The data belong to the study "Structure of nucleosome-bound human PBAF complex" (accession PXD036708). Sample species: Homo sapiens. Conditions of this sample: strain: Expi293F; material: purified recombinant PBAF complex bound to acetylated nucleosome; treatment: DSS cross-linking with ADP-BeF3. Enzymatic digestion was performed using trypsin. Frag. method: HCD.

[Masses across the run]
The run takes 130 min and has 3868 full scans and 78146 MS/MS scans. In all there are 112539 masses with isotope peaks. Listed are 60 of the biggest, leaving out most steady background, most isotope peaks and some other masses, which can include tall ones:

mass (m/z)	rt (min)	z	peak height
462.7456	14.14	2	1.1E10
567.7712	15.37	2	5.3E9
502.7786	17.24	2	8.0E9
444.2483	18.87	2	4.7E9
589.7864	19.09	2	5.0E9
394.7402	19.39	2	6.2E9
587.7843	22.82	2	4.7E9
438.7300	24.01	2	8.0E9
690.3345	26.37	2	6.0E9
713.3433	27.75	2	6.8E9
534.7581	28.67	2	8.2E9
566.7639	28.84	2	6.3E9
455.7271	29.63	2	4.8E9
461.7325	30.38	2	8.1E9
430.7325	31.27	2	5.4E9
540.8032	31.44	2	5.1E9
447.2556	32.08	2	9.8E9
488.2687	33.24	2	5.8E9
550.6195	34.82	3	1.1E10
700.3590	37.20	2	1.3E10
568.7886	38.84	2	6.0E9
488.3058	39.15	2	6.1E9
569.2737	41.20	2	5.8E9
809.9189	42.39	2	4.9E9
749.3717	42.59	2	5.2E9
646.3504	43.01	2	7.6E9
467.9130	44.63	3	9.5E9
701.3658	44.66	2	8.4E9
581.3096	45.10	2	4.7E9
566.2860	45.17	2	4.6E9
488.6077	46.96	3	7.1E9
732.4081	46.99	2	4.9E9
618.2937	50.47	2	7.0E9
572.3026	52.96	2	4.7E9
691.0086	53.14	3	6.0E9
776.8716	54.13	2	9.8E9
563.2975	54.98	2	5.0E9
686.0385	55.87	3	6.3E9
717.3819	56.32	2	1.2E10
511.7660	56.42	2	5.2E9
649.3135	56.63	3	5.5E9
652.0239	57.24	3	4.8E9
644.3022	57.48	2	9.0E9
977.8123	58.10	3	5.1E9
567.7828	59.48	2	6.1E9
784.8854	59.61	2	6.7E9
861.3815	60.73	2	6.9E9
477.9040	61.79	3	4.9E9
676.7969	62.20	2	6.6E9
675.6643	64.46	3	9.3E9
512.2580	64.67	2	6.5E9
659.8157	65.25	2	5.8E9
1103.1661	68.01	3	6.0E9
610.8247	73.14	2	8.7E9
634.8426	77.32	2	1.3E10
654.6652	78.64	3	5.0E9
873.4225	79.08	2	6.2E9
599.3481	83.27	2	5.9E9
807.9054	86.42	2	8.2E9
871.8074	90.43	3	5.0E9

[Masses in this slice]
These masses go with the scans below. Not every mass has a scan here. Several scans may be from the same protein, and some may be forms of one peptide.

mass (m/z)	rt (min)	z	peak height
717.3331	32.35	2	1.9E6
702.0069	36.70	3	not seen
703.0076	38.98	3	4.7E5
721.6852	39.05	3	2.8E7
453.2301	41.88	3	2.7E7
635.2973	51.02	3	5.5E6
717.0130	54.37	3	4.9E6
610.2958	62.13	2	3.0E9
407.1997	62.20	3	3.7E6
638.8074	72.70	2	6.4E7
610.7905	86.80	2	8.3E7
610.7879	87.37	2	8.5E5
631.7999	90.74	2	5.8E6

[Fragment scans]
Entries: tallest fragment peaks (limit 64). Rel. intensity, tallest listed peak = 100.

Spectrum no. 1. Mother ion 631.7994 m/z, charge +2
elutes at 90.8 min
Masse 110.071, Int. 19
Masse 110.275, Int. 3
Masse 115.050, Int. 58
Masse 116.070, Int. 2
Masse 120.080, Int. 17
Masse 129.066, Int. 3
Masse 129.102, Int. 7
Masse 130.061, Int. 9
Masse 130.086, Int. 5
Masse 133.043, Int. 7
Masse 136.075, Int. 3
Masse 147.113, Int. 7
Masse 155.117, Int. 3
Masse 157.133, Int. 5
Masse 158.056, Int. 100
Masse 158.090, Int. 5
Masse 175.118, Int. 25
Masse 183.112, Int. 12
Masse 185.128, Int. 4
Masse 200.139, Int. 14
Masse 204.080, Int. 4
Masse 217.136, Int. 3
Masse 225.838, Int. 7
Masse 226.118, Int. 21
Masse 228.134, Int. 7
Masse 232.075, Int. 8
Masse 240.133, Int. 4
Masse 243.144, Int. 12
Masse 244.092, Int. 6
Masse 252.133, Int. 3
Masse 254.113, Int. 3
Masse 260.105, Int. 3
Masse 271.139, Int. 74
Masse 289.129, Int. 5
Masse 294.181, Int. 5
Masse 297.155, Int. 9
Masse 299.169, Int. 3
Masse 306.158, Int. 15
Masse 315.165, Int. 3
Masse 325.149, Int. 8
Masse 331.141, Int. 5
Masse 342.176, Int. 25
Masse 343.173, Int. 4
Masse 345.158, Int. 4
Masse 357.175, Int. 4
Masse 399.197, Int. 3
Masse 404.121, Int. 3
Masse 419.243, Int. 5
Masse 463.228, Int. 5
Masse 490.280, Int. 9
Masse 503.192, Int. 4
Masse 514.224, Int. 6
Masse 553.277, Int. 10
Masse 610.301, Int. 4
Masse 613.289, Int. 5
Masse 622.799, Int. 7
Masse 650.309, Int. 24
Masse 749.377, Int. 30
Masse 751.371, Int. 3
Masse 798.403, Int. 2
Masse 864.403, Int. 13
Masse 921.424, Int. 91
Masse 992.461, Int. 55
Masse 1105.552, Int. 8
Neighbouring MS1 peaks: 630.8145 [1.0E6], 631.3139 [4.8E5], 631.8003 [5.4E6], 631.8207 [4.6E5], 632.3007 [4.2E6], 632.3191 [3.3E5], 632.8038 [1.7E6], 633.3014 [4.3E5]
Fragment ions:
* 129.066 = int(AG)
* 130.061 = a1+
* 133.043 = imm C(cam)
* 157.133 = int(LA-CO)
* 158.056 = b1+
* 158.090 = y1-NH3+
* 175.118 = y1+
* 185.128 = int(LA)
* 204.080 = int(C(cam)A-CO)
* 232.075 = int(C(cam)A)
* 243.144 = a2+
* 244.092 = int(AGD)
* 254.113 = b2-NH3+
* 260.105 = int(VC(cam))
* 271.139 = b2+
* 289.129 = y2-NH3+
* 306.158 = y2+
* 325.149 = b3-NH3+
* 331.141 = int(VC(cam)A)
* 342.176 = b3+
* 345.158 = int(C(cam)AI)
* 357.175 = int(LAGD)
* 399.197 = b4+
* 419.243 = y3+
* 490.280 = y4+
* 514.224 = b5+
* 553.277 = y10++
* 613.289 = b6+
* 622.799 = prec-H2O++
* 650.309 = y5+
* 749.377 = y6+
* 864.403 = y7+
* 921.424 = y8+
* 992.461 = y9+
* 1105.552 = y10+
Interpretation: (carb)-NLAGDVC(cam)AIMR
P(correct): 90%
Also possible: none close
Source protein: SWI/SNF complex subunit SMARCC2 (SMARCC2, Q8TAQ2)

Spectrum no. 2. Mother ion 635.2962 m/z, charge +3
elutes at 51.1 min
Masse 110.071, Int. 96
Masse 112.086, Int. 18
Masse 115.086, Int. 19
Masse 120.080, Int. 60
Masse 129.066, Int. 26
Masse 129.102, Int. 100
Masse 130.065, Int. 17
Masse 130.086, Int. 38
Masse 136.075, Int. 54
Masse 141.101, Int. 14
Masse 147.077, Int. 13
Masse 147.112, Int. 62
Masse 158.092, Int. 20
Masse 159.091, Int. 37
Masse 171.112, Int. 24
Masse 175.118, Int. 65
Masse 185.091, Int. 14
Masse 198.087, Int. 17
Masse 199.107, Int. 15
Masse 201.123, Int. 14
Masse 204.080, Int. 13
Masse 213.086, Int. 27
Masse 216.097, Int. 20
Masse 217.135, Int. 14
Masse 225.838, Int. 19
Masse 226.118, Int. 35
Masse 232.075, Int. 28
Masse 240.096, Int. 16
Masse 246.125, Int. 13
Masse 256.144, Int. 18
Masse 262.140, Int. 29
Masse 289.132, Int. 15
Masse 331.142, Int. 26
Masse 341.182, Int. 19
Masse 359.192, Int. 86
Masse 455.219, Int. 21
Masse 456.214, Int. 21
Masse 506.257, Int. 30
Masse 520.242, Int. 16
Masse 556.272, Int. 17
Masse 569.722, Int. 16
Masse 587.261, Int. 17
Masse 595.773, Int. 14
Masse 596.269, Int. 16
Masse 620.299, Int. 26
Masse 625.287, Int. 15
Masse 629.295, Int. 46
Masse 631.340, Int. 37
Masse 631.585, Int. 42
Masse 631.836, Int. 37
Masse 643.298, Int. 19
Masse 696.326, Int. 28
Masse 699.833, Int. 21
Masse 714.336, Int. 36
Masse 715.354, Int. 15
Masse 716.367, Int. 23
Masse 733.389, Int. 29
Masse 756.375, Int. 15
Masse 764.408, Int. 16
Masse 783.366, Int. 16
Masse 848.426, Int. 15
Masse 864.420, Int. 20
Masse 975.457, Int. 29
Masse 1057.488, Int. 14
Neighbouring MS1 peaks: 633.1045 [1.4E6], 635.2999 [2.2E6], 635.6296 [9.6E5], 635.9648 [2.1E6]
Fragment ions:
* 120.080 = imm F
* 129.102 = y1-H2O+
* 130.086 = y1-NH3+
* 147.112 = y1+
* 171.112 = a2+
* 185.091 = int(PD-CO)
* 198.087 = int(SQ-H2O)
* 199.107 = b2+
* 213.086 = int(PD)
* 216.097 = int(SQ)
* 226.118 = int(PQ)
* 240.096 = int(QQ(-nh3))
* 262.140 = y2+
* 341.182 = y3-H2O+
* 359.192 = y3+
* 455.219 = b4+
* 506.257 = y4+
* 556.272 = b5+
* 587.261 = y10-NH3++
* 595.773 = y10++
* 596.269 = y10++ 13C
* 620.299 = y5+
* 625.287 = b6-H2O+
* 629.295 = prec-H2O+++
* 643.298 = b6+
* 696.326 = b7-H2O+
* 714.336 = b7+
* 716.367 = y6-NH3+
* 733.389 = y6+
* 783.366 = b8-H2O+
* 864.420 = y7+
* 975.457 = y8+
Interpretation: TPQQTSASQQ(-nh3)MLNFPDK
P(correct): 40%
Also possible: TPQQTSASQ(-nh3)QMLNFPDK [35%]
The doubt is over which residue is modified.
Source protein: SWI/SNF complex subunit SMARCC2 (SMARCC2, Q8TAQ2), if the peptide is right

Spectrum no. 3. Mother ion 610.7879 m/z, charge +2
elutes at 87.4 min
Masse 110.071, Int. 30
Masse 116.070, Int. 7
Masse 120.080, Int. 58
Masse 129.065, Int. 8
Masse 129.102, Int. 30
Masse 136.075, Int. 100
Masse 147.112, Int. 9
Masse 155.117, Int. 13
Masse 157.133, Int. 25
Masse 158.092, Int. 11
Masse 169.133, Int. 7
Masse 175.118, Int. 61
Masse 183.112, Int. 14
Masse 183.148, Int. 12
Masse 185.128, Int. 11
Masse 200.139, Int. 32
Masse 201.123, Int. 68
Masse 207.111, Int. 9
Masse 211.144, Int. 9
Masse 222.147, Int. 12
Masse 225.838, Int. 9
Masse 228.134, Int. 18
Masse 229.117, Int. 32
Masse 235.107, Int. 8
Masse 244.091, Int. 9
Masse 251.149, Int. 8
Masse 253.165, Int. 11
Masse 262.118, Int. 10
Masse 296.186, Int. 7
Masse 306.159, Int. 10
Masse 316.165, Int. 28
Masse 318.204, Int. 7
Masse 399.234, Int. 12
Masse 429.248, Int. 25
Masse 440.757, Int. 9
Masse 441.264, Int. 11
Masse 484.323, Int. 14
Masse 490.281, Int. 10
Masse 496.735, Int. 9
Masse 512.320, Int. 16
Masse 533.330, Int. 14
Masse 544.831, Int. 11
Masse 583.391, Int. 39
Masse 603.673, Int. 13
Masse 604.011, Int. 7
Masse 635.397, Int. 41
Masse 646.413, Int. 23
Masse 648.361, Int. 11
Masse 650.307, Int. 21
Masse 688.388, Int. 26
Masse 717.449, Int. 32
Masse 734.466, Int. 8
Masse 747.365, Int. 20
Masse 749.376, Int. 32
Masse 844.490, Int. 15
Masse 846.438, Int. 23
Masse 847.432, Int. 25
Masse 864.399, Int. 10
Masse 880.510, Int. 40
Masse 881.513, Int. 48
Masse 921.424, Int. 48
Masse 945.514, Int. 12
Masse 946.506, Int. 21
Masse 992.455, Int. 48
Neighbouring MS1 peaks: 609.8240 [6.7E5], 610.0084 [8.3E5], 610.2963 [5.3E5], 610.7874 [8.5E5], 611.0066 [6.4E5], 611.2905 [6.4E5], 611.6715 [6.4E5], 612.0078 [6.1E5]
Against scan 1, this peptide measures about 42.02 Da lighter. Shared peaks include that scan's y1+, y2+, y4+, y5+, y6+, y7+, y8+ and y9+. Shifted by that mass: that scan's b2+ to 229.117.
Fragment ions:
* 158.092 = y1-NH3+
* 175.118 = y1+
* 201.123 = a2+
* 229.117 = b2+
* 244.091 = int(AGD)
* 306.159 = y2+
* 316.165 = int(AIM)
* 490.281 = y4+
* 496.735 = y9++
* 650.307 = y5+
* 749.376 = y6+
* 864.399 = y7+
* 921.424 = y8+
* 992.455 = y9+
Interpretation: N(deam)LAGDVC(cam)AIMR
P(correct): 95%
Also possible: none close
Source protein: SWI/SNF complex subunit SMARCC2 (SMARCC2, Q8TAQ2)

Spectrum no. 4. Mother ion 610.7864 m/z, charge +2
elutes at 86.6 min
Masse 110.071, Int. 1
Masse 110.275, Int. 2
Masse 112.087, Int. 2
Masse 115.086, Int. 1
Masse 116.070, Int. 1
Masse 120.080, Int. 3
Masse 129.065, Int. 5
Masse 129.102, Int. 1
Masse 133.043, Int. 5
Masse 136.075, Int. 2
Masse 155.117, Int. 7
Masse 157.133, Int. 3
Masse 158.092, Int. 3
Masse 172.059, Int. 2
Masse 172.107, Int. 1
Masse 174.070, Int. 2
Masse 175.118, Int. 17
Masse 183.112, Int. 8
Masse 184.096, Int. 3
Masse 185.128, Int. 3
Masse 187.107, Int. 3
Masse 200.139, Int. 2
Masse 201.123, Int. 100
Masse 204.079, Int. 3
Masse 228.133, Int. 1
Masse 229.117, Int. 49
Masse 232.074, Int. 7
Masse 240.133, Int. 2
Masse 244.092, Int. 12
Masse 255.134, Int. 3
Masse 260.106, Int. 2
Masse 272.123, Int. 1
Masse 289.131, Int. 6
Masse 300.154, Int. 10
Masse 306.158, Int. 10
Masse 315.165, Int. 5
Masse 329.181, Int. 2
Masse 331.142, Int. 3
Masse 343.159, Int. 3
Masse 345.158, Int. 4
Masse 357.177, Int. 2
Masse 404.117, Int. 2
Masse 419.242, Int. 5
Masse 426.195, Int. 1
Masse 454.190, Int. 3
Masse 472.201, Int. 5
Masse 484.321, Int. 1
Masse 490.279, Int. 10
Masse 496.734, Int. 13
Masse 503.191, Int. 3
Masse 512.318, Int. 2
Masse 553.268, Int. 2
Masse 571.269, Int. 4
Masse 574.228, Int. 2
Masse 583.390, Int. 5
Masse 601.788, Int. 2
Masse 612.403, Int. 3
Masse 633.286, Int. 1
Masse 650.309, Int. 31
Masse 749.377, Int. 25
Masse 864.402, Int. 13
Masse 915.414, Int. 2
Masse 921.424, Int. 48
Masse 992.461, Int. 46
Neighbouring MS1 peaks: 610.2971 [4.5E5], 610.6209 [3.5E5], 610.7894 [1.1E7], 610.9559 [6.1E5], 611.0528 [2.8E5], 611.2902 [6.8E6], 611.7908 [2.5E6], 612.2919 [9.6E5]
Same precursor as scan 3. The peaks in common include scan 3's y2+, y4+, y5+, y6+, y7+, y8+, y9+ and y9++.
Fragment ions:
* 112.087 = imm R-NH3
* 129.065 = int(AG)
* 133.043 = imm C(cam)
* 157.133 = int(LA-CO)
* 158.092 = y1-NH3+
* 175.118 = y1+
* 185.128 = int(LA)
* 201.123 = a2+
* 204.079 = int(C(cam)A-CO)
* 229.117 = b2+
* 232.074 = int(C(cam)A)
* 244.092 = int(AGD)
* 260.106 = int(VC(cam))
* 272.123 = int(GDV)
* 289.131 = y2-NH3+
* 300.154 = b3+
* 306.158 = y2+
* 329.181 = a4+
* 331.142 = int(VC(cam)A)
* 343.159 = int(AGDV)
* 345.158 = int(C(cam)AI)
* 357.177 = b4+
* 419.242 = y3+
* 454.190 = b5-H2O+
* 472.201 = b5+
* 490.279 = y4+
* 496.734 = y9++
* 571.269 = b6+
* 601.788 = prec-H2O++
* 633.286 = y5-NH3+
* 650.309 = y5+
* 749.377 = y6+
* 864.402 = y7+
* 915.414 = b9+
* 921.424 = y8+
* 992.461 = y9+
Interpretation: N(deam)LAGDVC(cam)AIMR
P(correct): 98%
Also possible: none close
Source protein: SWI/SNF complex subunit SMARCC2 (SMARCC2, Q8TAQ2)

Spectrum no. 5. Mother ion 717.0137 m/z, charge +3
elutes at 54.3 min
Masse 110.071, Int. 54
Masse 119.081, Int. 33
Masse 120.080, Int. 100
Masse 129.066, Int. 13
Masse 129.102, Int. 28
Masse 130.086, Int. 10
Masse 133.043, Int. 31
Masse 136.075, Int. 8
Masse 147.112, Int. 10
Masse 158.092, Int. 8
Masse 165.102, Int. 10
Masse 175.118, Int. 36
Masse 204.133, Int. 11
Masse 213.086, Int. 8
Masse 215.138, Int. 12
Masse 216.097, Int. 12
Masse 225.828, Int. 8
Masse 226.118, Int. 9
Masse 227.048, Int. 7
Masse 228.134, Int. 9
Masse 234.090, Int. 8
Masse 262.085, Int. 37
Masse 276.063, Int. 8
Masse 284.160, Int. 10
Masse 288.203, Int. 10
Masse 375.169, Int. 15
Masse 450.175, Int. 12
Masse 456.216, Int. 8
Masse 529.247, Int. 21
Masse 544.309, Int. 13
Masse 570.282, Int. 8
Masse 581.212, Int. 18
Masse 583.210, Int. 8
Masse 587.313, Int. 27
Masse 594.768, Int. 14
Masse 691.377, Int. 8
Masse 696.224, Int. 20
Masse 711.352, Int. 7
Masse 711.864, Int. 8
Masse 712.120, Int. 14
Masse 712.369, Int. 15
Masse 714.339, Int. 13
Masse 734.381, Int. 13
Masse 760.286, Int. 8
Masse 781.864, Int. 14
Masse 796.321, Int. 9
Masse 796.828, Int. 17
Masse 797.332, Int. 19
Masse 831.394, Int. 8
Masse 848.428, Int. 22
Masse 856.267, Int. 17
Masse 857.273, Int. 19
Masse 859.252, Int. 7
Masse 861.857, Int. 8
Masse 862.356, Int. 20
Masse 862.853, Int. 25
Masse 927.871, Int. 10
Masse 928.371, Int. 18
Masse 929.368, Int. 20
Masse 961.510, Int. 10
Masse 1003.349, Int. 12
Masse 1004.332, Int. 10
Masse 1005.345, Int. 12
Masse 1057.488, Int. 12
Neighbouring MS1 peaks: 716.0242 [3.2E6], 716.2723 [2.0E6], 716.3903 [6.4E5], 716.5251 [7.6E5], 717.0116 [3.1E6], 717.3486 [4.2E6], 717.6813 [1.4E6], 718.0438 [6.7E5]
Fragment ions:
* 120.080 = imm F
* 129.102 = y1-H2O+
* 130.086 = y1-NH3+
* 147.112 = y1+
* 204.133 = y2+
* 570.282 = y5-NH3+
* 587.313 = y5+
* 714.339 = b7+
* 734.381 = y6+
* 831.394 = y7-NH3+
* 848.428 = y7+
* 961.510 = y8+
* 1057.488 = b10+
Interpretation: TPQQTSASQQMLNFPDK(carb)GK
P(correct): 40%
Also possible: none close
Source protein: SWI/SNF complex subunit SMARCC2 (SMARCC2, Q8TAQ2), if the peptide is right

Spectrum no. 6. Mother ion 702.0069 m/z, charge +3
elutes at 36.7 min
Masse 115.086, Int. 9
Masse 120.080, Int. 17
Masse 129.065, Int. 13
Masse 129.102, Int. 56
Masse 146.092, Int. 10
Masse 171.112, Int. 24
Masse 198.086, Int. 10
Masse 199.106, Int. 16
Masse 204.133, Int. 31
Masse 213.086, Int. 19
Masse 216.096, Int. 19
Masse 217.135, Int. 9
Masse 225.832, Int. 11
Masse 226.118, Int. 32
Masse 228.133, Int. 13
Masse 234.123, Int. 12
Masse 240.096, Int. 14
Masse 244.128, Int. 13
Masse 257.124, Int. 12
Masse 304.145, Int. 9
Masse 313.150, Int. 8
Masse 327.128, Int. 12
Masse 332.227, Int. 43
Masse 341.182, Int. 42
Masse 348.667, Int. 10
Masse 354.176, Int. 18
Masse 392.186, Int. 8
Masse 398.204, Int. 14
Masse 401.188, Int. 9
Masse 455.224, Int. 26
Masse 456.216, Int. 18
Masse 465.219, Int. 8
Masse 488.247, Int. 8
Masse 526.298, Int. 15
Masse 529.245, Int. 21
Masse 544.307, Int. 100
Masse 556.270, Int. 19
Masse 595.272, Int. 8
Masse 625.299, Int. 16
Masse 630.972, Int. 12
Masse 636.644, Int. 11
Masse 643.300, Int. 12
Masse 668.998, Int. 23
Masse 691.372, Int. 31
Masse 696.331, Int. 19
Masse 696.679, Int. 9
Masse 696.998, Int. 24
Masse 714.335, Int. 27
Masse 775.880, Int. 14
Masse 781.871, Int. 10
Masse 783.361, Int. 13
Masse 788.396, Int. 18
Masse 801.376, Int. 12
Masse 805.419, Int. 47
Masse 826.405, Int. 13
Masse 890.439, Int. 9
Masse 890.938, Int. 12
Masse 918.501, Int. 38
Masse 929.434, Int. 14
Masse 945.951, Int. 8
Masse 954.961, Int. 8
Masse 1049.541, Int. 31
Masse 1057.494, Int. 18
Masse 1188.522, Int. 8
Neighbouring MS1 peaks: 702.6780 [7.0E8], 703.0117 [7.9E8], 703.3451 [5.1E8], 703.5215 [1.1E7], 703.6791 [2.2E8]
Fragment ions: no assignments
Interpretation: unidentified

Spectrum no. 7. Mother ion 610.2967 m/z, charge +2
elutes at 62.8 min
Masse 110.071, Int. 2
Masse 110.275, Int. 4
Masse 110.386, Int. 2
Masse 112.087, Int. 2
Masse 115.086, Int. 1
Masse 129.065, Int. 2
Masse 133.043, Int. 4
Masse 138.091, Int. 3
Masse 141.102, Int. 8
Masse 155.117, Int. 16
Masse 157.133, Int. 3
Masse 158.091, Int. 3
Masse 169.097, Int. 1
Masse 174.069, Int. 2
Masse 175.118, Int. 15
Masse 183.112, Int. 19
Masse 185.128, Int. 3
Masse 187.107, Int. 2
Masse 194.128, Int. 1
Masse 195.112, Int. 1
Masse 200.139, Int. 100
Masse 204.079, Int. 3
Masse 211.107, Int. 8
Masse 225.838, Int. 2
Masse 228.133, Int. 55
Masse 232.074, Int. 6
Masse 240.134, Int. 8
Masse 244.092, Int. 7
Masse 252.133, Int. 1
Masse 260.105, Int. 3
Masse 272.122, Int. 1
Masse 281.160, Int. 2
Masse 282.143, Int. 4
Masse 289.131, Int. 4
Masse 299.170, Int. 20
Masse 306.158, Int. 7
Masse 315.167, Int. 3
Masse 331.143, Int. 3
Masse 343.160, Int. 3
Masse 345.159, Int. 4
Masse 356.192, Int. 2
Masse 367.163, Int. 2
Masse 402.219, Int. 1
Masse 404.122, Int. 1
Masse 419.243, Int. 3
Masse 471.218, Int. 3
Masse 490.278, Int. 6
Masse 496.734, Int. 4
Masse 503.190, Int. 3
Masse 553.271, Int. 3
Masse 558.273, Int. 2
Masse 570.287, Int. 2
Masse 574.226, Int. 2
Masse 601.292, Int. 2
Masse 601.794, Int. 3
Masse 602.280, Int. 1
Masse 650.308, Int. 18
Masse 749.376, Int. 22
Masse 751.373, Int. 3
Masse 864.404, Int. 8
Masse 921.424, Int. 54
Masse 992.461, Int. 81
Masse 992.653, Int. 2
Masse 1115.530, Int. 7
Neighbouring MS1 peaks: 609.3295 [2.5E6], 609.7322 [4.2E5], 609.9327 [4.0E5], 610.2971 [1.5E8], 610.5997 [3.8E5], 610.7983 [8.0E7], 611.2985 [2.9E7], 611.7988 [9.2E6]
Against scan 4, this peptide measures about 0.98 Da lighter. The peaks in common include that scan's y3+, y4+, y5+, y6+, y7+, y8+, y9+ and y9++. Shifted by that mass: that scan's b2+ to 228.133, b3+ to 299.170, b4+ to 356.192, b5+ to 471.218, b6+ to 570.287.
Fragment ions:
* 112.087 = imm R-NH3
* 129.065 = int(AG)
* 133.043 = imm C(cam)
* 157.133 = int(LA-CO)
* 158.091 = y1-NH3+
* 175.118 = y1+
* 185.128 = int(LA)
* 200.139 = a2+
* 204.079 = int(C(cam)A-CO)
* 211.107 = b2-NH3+
* 228.133 = b2+
* 232.074 = int(C(cam)A)
* 244.092 = int(AGD)
* 260.105 = int(VC(cam))
* 272.122 = int(GDV)
* 281.160 = b3-H2O+
* 282.143 = b3-NH3+
* 289.131 = y2-NH3+
* 299.170 = b3+
* 306.158 = y2+
* 331.143 = int(VC(cam)A)
* 343.160 = int(AGDV)
* 345.159 = int(C(cam)AI)
* 356.192 = b4+
* 402.219 = y3-NH3+
* 419.243 = y3+
* 471.218 = b5+
* 490.278 = y4+
* 496.734 = y9++
* 553.271 = y10++
* 570.287 = b6+
* 601.292 = prec-H2O++
* 601.794 = prec-H2O++ 13C
* 650.308 = y5+
* 749.376 = y6+
* 864.404 = y7+
* 921.424 = y8+
* 992.461 = y9+
Interpretation: NLAGDVC(cam)AIMR
P(correct): 99%
Also possible: none close
Source protein: SWI/SNF complex subunit SMARCC2 (SMARCC2, Q8TAQ2)

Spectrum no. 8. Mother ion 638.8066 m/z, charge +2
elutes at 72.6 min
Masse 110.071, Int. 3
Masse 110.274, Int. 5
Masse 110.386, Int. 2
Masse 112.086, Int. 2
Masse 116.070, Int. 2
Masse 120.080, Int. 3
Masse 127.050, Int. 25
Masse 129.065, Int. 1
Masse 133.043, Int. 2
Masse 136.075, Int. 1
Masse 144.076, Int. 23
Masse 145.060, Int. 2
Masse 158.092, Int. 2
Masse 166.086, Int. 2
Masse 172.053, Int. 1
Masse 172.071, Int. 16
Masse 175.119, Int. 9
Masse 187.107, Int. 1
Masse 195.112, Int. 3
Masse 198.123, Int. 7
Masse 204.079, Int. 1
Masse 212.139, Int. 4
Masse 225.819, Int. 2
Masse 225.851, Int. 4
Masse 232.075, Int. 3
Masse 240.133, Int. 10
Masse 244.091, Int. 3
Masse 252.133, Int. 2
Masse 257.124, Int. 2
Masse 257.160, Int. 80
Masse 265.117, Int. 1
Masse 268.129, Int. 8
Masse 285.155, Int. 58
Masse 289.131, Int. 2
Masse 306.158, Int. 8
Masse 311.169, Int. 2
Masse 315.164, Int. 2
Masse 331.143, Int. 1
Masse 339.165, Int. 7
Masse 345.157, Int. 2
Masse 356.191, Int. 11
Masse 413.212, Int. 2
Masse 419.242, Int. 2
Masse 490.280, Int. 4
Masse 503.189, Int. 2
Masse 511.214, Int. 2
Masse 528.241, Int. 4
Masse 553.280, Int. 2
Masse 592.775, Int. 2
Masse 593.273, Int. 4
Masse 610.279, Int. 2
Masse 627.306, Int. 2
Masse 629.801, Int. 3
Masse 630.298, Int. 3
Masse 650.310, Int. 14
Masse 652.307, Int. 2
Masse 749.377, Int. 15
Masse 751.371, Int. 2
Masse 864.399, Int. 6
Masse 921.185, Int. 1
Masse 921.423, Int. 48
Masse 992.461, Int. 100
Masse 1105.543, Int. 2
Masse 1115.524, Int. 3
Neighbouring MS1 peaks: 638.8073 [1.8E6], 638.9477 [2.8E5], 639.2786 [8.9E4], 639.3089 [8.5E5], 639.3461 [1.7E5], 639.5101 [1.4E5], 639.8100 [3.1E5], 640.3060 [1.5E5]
Against scan 7, this peptide measures about 57.02 Da heavier. The peaks in common include that scan's y3+, y4+, y5+, y6+, y7+, y8+, y9+ and y10++. Moved by the same mass: that scan's b2+ to 285.155, b3+ to 356.191, b4+ to 413.212, b5+ to 528.241, b6+ to 627.306.
Fragment ions:
* 112.086 = imm R-NH3
* 129.065 = int(AG)
* 133.043 = imm C(cam)
* 144.076 = a1+
* 158.092 = y1-NH3+
* 172.071 = b1+
* 175.119 = y1+
* 204.079 = int(C(cam)A-CO)
* 232.075 = int(C(cam)A)
* 244.091 = int(AGD)
* 257.160 = a2+
* 268.129 = b2-NH3+
* 285.155 = b2+
* 289.131 = y2-NH3+
* 306.158 = y2+
* 331.143 = int(VC(cam)A)
* 339.165 = b3-NH3+
* 345.157 = int(C(cam)AI)
* 356.191 = b3+
* 413.212 = b4+
* 419.242 = y3+
* 490.280 = y4+
* 511.214 = b5-NH3+
* 528.241 = b5+
* 553.280 = y10++
* 610.279 = b6-NH3+
* 627.306 = b6+
* 629.801 = prec-H2O++
* 630.298 = prec-NH3++
* 650.310 = y5+
* 749.377 = y6+
* 864.399 = y7+
* 921.423 = y8+
* 992.461 = y9+
* 1105.543 = y10+
Interpretation: (cam)-NLAGDVC(cam)AIMR
P(correct): 70%
Also possible: none close
Source protein: SWI/SNF complex subunit SMARCC2 (SMARCC2, Q8TAQ2), if the peptide is right

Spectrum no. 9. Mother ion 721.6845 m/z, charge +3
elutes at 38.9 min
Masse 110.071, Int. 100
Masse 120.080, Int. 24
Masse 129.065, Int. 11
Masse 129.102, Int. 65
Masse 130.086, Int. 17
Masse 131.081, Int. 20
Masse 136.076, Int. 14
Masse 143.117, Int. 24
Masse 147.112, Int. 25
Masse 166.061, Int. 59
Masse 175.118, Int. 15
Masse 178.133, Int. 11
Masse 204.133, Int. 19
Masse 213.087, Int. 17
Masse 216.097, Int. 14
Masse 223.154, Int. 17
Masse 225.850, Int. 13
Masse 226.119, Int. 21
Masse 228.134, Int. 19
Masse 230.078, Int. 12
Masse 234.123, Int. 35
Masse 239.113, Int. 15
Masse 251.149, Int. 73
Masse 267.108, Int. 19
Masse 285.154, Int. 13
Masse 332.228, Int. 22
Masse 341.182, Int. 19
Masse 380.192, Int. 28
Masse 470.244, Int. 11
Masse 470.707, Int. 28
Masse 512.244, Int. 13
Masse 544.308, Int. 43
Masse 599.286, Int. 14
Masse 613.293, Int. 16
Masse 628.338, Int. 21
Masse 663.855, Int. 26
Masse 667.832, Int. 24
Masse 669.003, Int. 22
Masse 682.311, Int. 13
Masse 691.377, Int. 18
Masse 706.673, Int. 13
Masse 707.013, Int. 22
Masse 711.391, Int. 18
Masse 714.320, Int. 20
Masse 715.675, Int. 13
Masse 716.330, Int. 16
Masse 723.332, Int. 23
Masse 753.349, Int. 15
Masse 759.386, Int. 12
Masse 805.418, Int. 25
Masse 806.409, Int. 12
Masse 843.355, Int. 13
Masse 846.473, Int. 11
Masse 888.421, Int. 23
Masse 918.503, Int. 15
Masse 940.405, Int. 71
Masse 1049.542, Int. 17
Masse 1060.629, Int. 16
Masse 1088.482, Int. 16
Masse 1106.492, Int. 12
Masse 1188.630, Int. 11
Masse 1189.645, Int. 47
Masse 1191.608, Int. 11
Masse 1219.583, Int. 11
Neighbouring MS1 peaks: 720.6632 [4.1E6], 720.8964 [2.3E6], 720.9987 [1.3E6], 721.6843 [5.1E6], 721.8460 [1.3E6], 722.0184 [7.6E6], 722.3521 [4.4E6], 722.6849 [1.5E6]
Fragment ions:
* 120.080 = imm F
* 129.102 = y1-H2O+
* 130.086 = y1-NH3+
* 131.081 = a1+
* 147.112 = y1+
* 204.133 = y2+
* 228.134 = a2+
* 332.228 = y3+
* 341.182 = int(PDK)
* 512.244 = b4+
* 544.308 = y5+
* 613.293 = b5+
* 682.311 = b6-H2O+
* 691.377 = y6+
* 715.675 = prec-H2O+++
* 753.349 = b7-H2O+
* 805.418 = y7+
* 918.503 = y8+
* 1049.542 = y9+
Interpretation: (cam)-TPQQTSASQQMLNFPDKGK
P(correct): 75%
Also possible: none close
Source protein: SWI/SNF complex subunit SMARCC2 (SMARCC2, Q8TAQ2), if the peptide is right

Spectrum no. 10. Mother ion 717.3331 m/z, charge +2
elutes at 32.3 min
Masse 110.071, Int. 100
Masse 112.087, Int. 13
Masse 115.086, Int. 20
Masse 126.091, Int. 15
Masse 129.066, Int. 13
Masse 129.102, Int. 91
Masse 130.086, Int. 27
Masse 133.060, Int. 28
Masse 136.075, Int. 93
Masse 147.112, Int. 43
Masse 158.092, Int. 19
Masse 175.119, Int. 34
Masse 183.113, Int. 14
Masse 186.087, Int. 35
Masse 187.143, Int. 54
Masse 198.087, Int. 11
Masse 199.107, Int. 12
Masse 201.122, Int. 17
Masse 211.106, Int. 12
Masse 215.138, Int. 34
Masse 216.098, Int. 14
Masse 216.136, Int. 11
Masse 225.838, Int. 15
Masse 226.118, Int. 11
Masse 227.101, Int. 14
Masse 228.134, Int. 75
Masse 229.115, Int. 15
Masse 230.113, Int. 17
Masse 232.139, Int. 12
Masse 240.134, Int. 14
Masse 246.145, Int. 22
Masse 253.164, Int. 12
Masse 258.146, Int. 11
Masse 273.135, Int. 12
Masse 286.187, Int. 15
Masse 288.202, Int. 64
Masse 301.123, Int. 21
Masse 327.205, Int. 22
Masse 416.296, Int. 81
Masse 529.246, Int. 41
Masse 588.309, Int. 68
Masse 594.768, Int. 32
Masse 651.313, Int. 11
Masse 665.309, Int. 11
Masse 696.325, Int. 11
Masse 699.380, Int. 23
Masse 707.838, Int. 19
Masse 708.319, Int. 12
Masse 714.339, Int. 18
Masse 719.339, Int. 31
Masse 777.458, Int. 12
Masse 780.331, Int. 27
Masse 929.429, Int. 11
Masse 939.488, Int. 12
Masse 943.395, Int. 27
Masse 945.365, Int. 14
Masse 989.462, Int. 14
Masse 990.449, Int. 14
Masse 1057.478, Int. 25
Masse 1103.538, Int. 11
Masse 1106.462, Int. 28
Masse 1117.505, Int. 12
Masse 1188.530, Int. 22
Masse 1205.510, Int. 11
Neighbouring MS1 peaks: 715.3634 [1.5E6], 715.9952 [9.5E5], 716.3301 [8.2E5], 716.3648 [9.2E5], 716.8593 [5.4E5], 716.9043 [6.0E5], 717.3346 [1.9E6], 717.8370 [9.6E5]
Fragment ions:
* 133.060 = y1+
* 199.107 = b2+
* 228.134 = y2-H2O+
* 229.115 = y2-NH3+
* 246.145 = y2+
* 696.325 = b7-H2O+
* 714.339 = b7+
* 929.429 = b9+
* 1057.478 = b10+
* 1188.530 = b11+
Interpretation: TPQQTSASQQMLN
P(correct): 90%
Also possible: none close
Source protein: SWI/SNF complex subunit SMARCC2 (SMARCC2, Q8TAQ2)

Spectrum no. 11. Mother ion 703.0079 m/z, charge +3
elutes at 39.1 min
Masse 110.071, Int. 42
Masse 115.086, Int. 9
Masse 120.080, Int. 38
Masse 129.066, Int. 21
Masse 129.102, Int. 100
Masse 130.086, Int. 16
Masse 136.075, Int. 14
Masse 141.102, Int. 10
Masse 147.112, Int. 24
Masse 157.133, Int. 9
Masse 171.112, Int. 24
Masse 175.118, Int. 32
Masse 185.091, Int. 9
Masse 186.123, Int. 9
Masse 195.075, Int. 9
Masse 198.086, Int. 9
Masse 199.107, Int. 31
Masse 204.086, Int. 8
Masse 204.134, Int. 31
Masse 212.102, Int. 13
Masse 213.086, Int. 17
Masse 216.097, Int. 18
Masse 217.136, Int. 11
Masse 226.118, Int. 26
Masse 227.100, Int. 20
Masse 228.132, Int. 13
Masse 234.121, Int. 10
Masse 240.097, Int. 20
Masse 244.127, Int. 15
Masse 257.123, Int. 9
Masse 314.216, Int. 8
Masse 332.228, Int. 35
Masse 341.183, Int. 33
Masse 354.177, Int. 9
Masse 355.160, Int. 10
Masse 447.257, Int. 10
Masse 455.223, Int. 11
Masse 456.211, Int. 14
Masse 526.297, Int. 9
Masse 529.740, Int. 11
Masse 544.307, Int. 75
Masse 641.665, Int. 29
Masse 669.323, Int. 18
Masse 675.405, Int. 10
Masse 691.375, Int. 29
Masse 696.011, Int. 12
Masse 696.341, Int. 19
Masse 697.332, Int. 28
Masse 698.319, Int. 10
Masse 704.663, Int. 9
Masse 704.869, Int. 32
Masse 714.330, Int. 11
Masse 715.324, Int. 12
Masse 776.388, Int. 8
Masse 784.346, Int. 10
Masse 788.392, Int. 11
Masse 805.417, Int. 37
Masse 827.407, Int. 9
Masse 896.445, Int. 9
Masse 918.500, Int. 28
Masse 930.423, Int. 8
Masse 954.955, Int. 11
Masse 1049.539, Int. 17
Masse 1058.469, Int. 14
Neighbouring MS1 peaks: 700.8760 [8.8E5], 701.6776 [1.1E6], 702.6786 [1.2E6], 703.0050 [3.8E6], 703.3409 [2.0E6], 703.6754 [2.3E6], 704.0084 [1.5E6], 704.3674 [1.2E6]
Fragment ions:
* 120.080 = imm F
* 129.102 = y1-H2O+
* 130.086 = y1-NH3+
* 147.112 = y1+
* 171.112 = a2+
* 185.091 = int(PD-CO)
* 186.123 = y2-H2O+
* 199.107 = b2+
* 204.134 = y2+
* 213.086 = int(PD)
* 226.118 = int(PQ)
* 228.132 = int(LN)
* 244.127 = int(DK)
* 257.123 = int(QQ)
* 314.216 = y3-H2O+
* 332.228 = y3+
* 341.183 = int(PDK)
* 354.177 = int(PQQ)
* 447.257 = y4+
* 455.223 = b4+
* 526.297 = y5-H2O+
* 544.307 = y5+
* 669.323 = y18+++
* 691.375 = y6+
* 784.346 = b8-NH3+
* 788.392 = y7-NH3+
* 805.417 = y7+
* 918.500 = y8+
* 954.955 = y17++
* 1049.539 = y9+
* 1058.469 = b10+
Interpretation: TPQQTSASQ(deam)QMLNFPDKGK
P(correct): 45%
Also possible: TPQQTSASQQ(deam)MLNFPDKGK [35%]; TPQQ(deam)TSASQQMLNFPDKGK [10%]; TPQ(deam)QTSASQQMLNFPDKGK [5%]
The doubt is over which residue is modified.
Source protein: SWI/SNF complex subunit SMARCC2 (SMARCC2, Q8TAQ2)

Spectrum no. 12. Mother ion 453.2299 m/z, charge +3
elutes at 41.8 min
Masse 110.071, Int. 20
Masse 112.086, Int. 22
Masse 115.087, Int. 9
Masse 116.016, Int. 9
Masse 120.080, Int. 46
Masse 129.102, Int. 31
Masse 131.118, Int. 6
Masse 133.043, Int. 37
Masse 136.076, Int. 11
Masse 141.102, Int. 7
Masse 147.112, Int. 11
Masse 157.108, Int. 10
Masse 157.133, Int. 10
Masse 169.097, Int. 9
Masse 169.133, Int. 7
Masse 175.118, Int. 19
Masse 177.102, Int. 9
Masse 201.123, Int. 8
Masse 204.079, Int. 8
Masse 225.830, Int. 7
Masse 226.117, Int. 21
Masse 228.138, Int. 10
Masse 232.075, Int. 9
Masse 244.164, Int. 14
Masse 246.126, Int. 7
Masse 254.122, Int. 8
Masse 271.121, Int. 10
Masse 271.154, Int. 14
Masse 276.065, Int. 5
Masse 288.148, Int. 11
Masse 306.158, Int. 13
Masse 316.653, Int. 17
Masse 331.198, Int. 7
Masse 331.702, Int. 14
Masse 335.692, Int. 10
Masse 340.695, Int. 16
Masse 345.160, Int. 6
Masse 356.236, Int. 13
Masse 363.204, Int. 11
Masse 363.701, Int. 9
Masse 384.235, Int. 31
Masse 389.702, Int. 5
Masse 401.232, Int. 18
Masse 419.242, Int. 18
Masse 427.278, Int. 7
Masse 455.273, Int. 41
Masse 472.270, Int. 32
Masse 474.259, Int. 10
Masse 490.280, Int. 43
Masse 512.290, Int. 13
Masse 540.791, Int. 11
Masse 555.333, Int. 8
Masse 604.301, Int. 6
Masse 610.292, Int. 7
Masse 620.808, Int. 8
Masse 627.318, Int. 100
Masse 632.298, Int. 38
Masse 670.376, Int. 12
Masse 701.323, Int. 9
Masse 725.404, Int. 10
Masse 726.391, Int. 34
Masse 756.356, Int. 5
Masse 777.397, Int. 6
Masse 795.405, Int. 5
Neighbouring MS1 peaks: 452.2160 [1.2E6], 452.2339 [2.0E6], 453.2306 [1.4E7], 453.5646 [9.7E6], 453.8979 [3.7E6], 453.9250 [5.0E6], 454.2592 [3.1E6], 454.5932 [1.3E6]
Fragment ions: no assignments
Interpretation: unknown

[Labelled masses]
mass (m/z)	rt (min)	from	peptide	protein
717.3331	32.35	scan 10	TPQQTSASQQMLN	SMARCC2
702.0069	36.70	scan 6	unknown	-
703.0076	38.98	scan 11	TPQQTSASQ(deam)QMLNFPDKGK (site uncertain)	SMARCC2
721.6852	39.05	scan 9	(cam)-TPQQTSASQQMLNFPDKGK (uncertain)	SMARCC2, if the peptide is right
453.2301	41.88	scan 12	unknown	-
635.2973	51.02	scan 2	TPQQTSASQQ(-nh3)MLNFPDK (only a guess)	SMARCC2, if the peptide is right
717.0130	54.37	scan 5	TPQQTSASQQMLNFPDK(carb)GK (only a guess)	SMARCC2, if the peptide is right
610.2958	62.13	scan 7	NLAGDVC(cam)AIMR	SMARCC2
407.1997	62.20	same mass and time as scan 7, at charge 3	NLAGDVC(cam)AIMR	SMARCC2
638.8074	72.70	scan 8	(cam)-NLAGDVC(cam)AIMR (uncertain)	SMARCC2, if the peptide is right
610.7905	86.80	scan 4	N(deam)LAGDVC(cam)AIMR	SMARCC2
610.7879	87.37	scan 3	N(deam)LAGDVC(cam)AIMR	SMARCC2
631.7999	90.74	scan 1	(carb)-NLAGDVC(cam)AIMR	SMARCC2

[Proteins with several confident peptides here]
- Scans 1, 3, 4, 7, 10 and 11: 3 peptides of SWI/SNF complex subunit SMARCC2 (SMARCC2, Q8TAQ2). These scans cover residues 489-499 and 548-566 of its 1214 residues. Scans 2, 5, 8 and 9 may belong here too.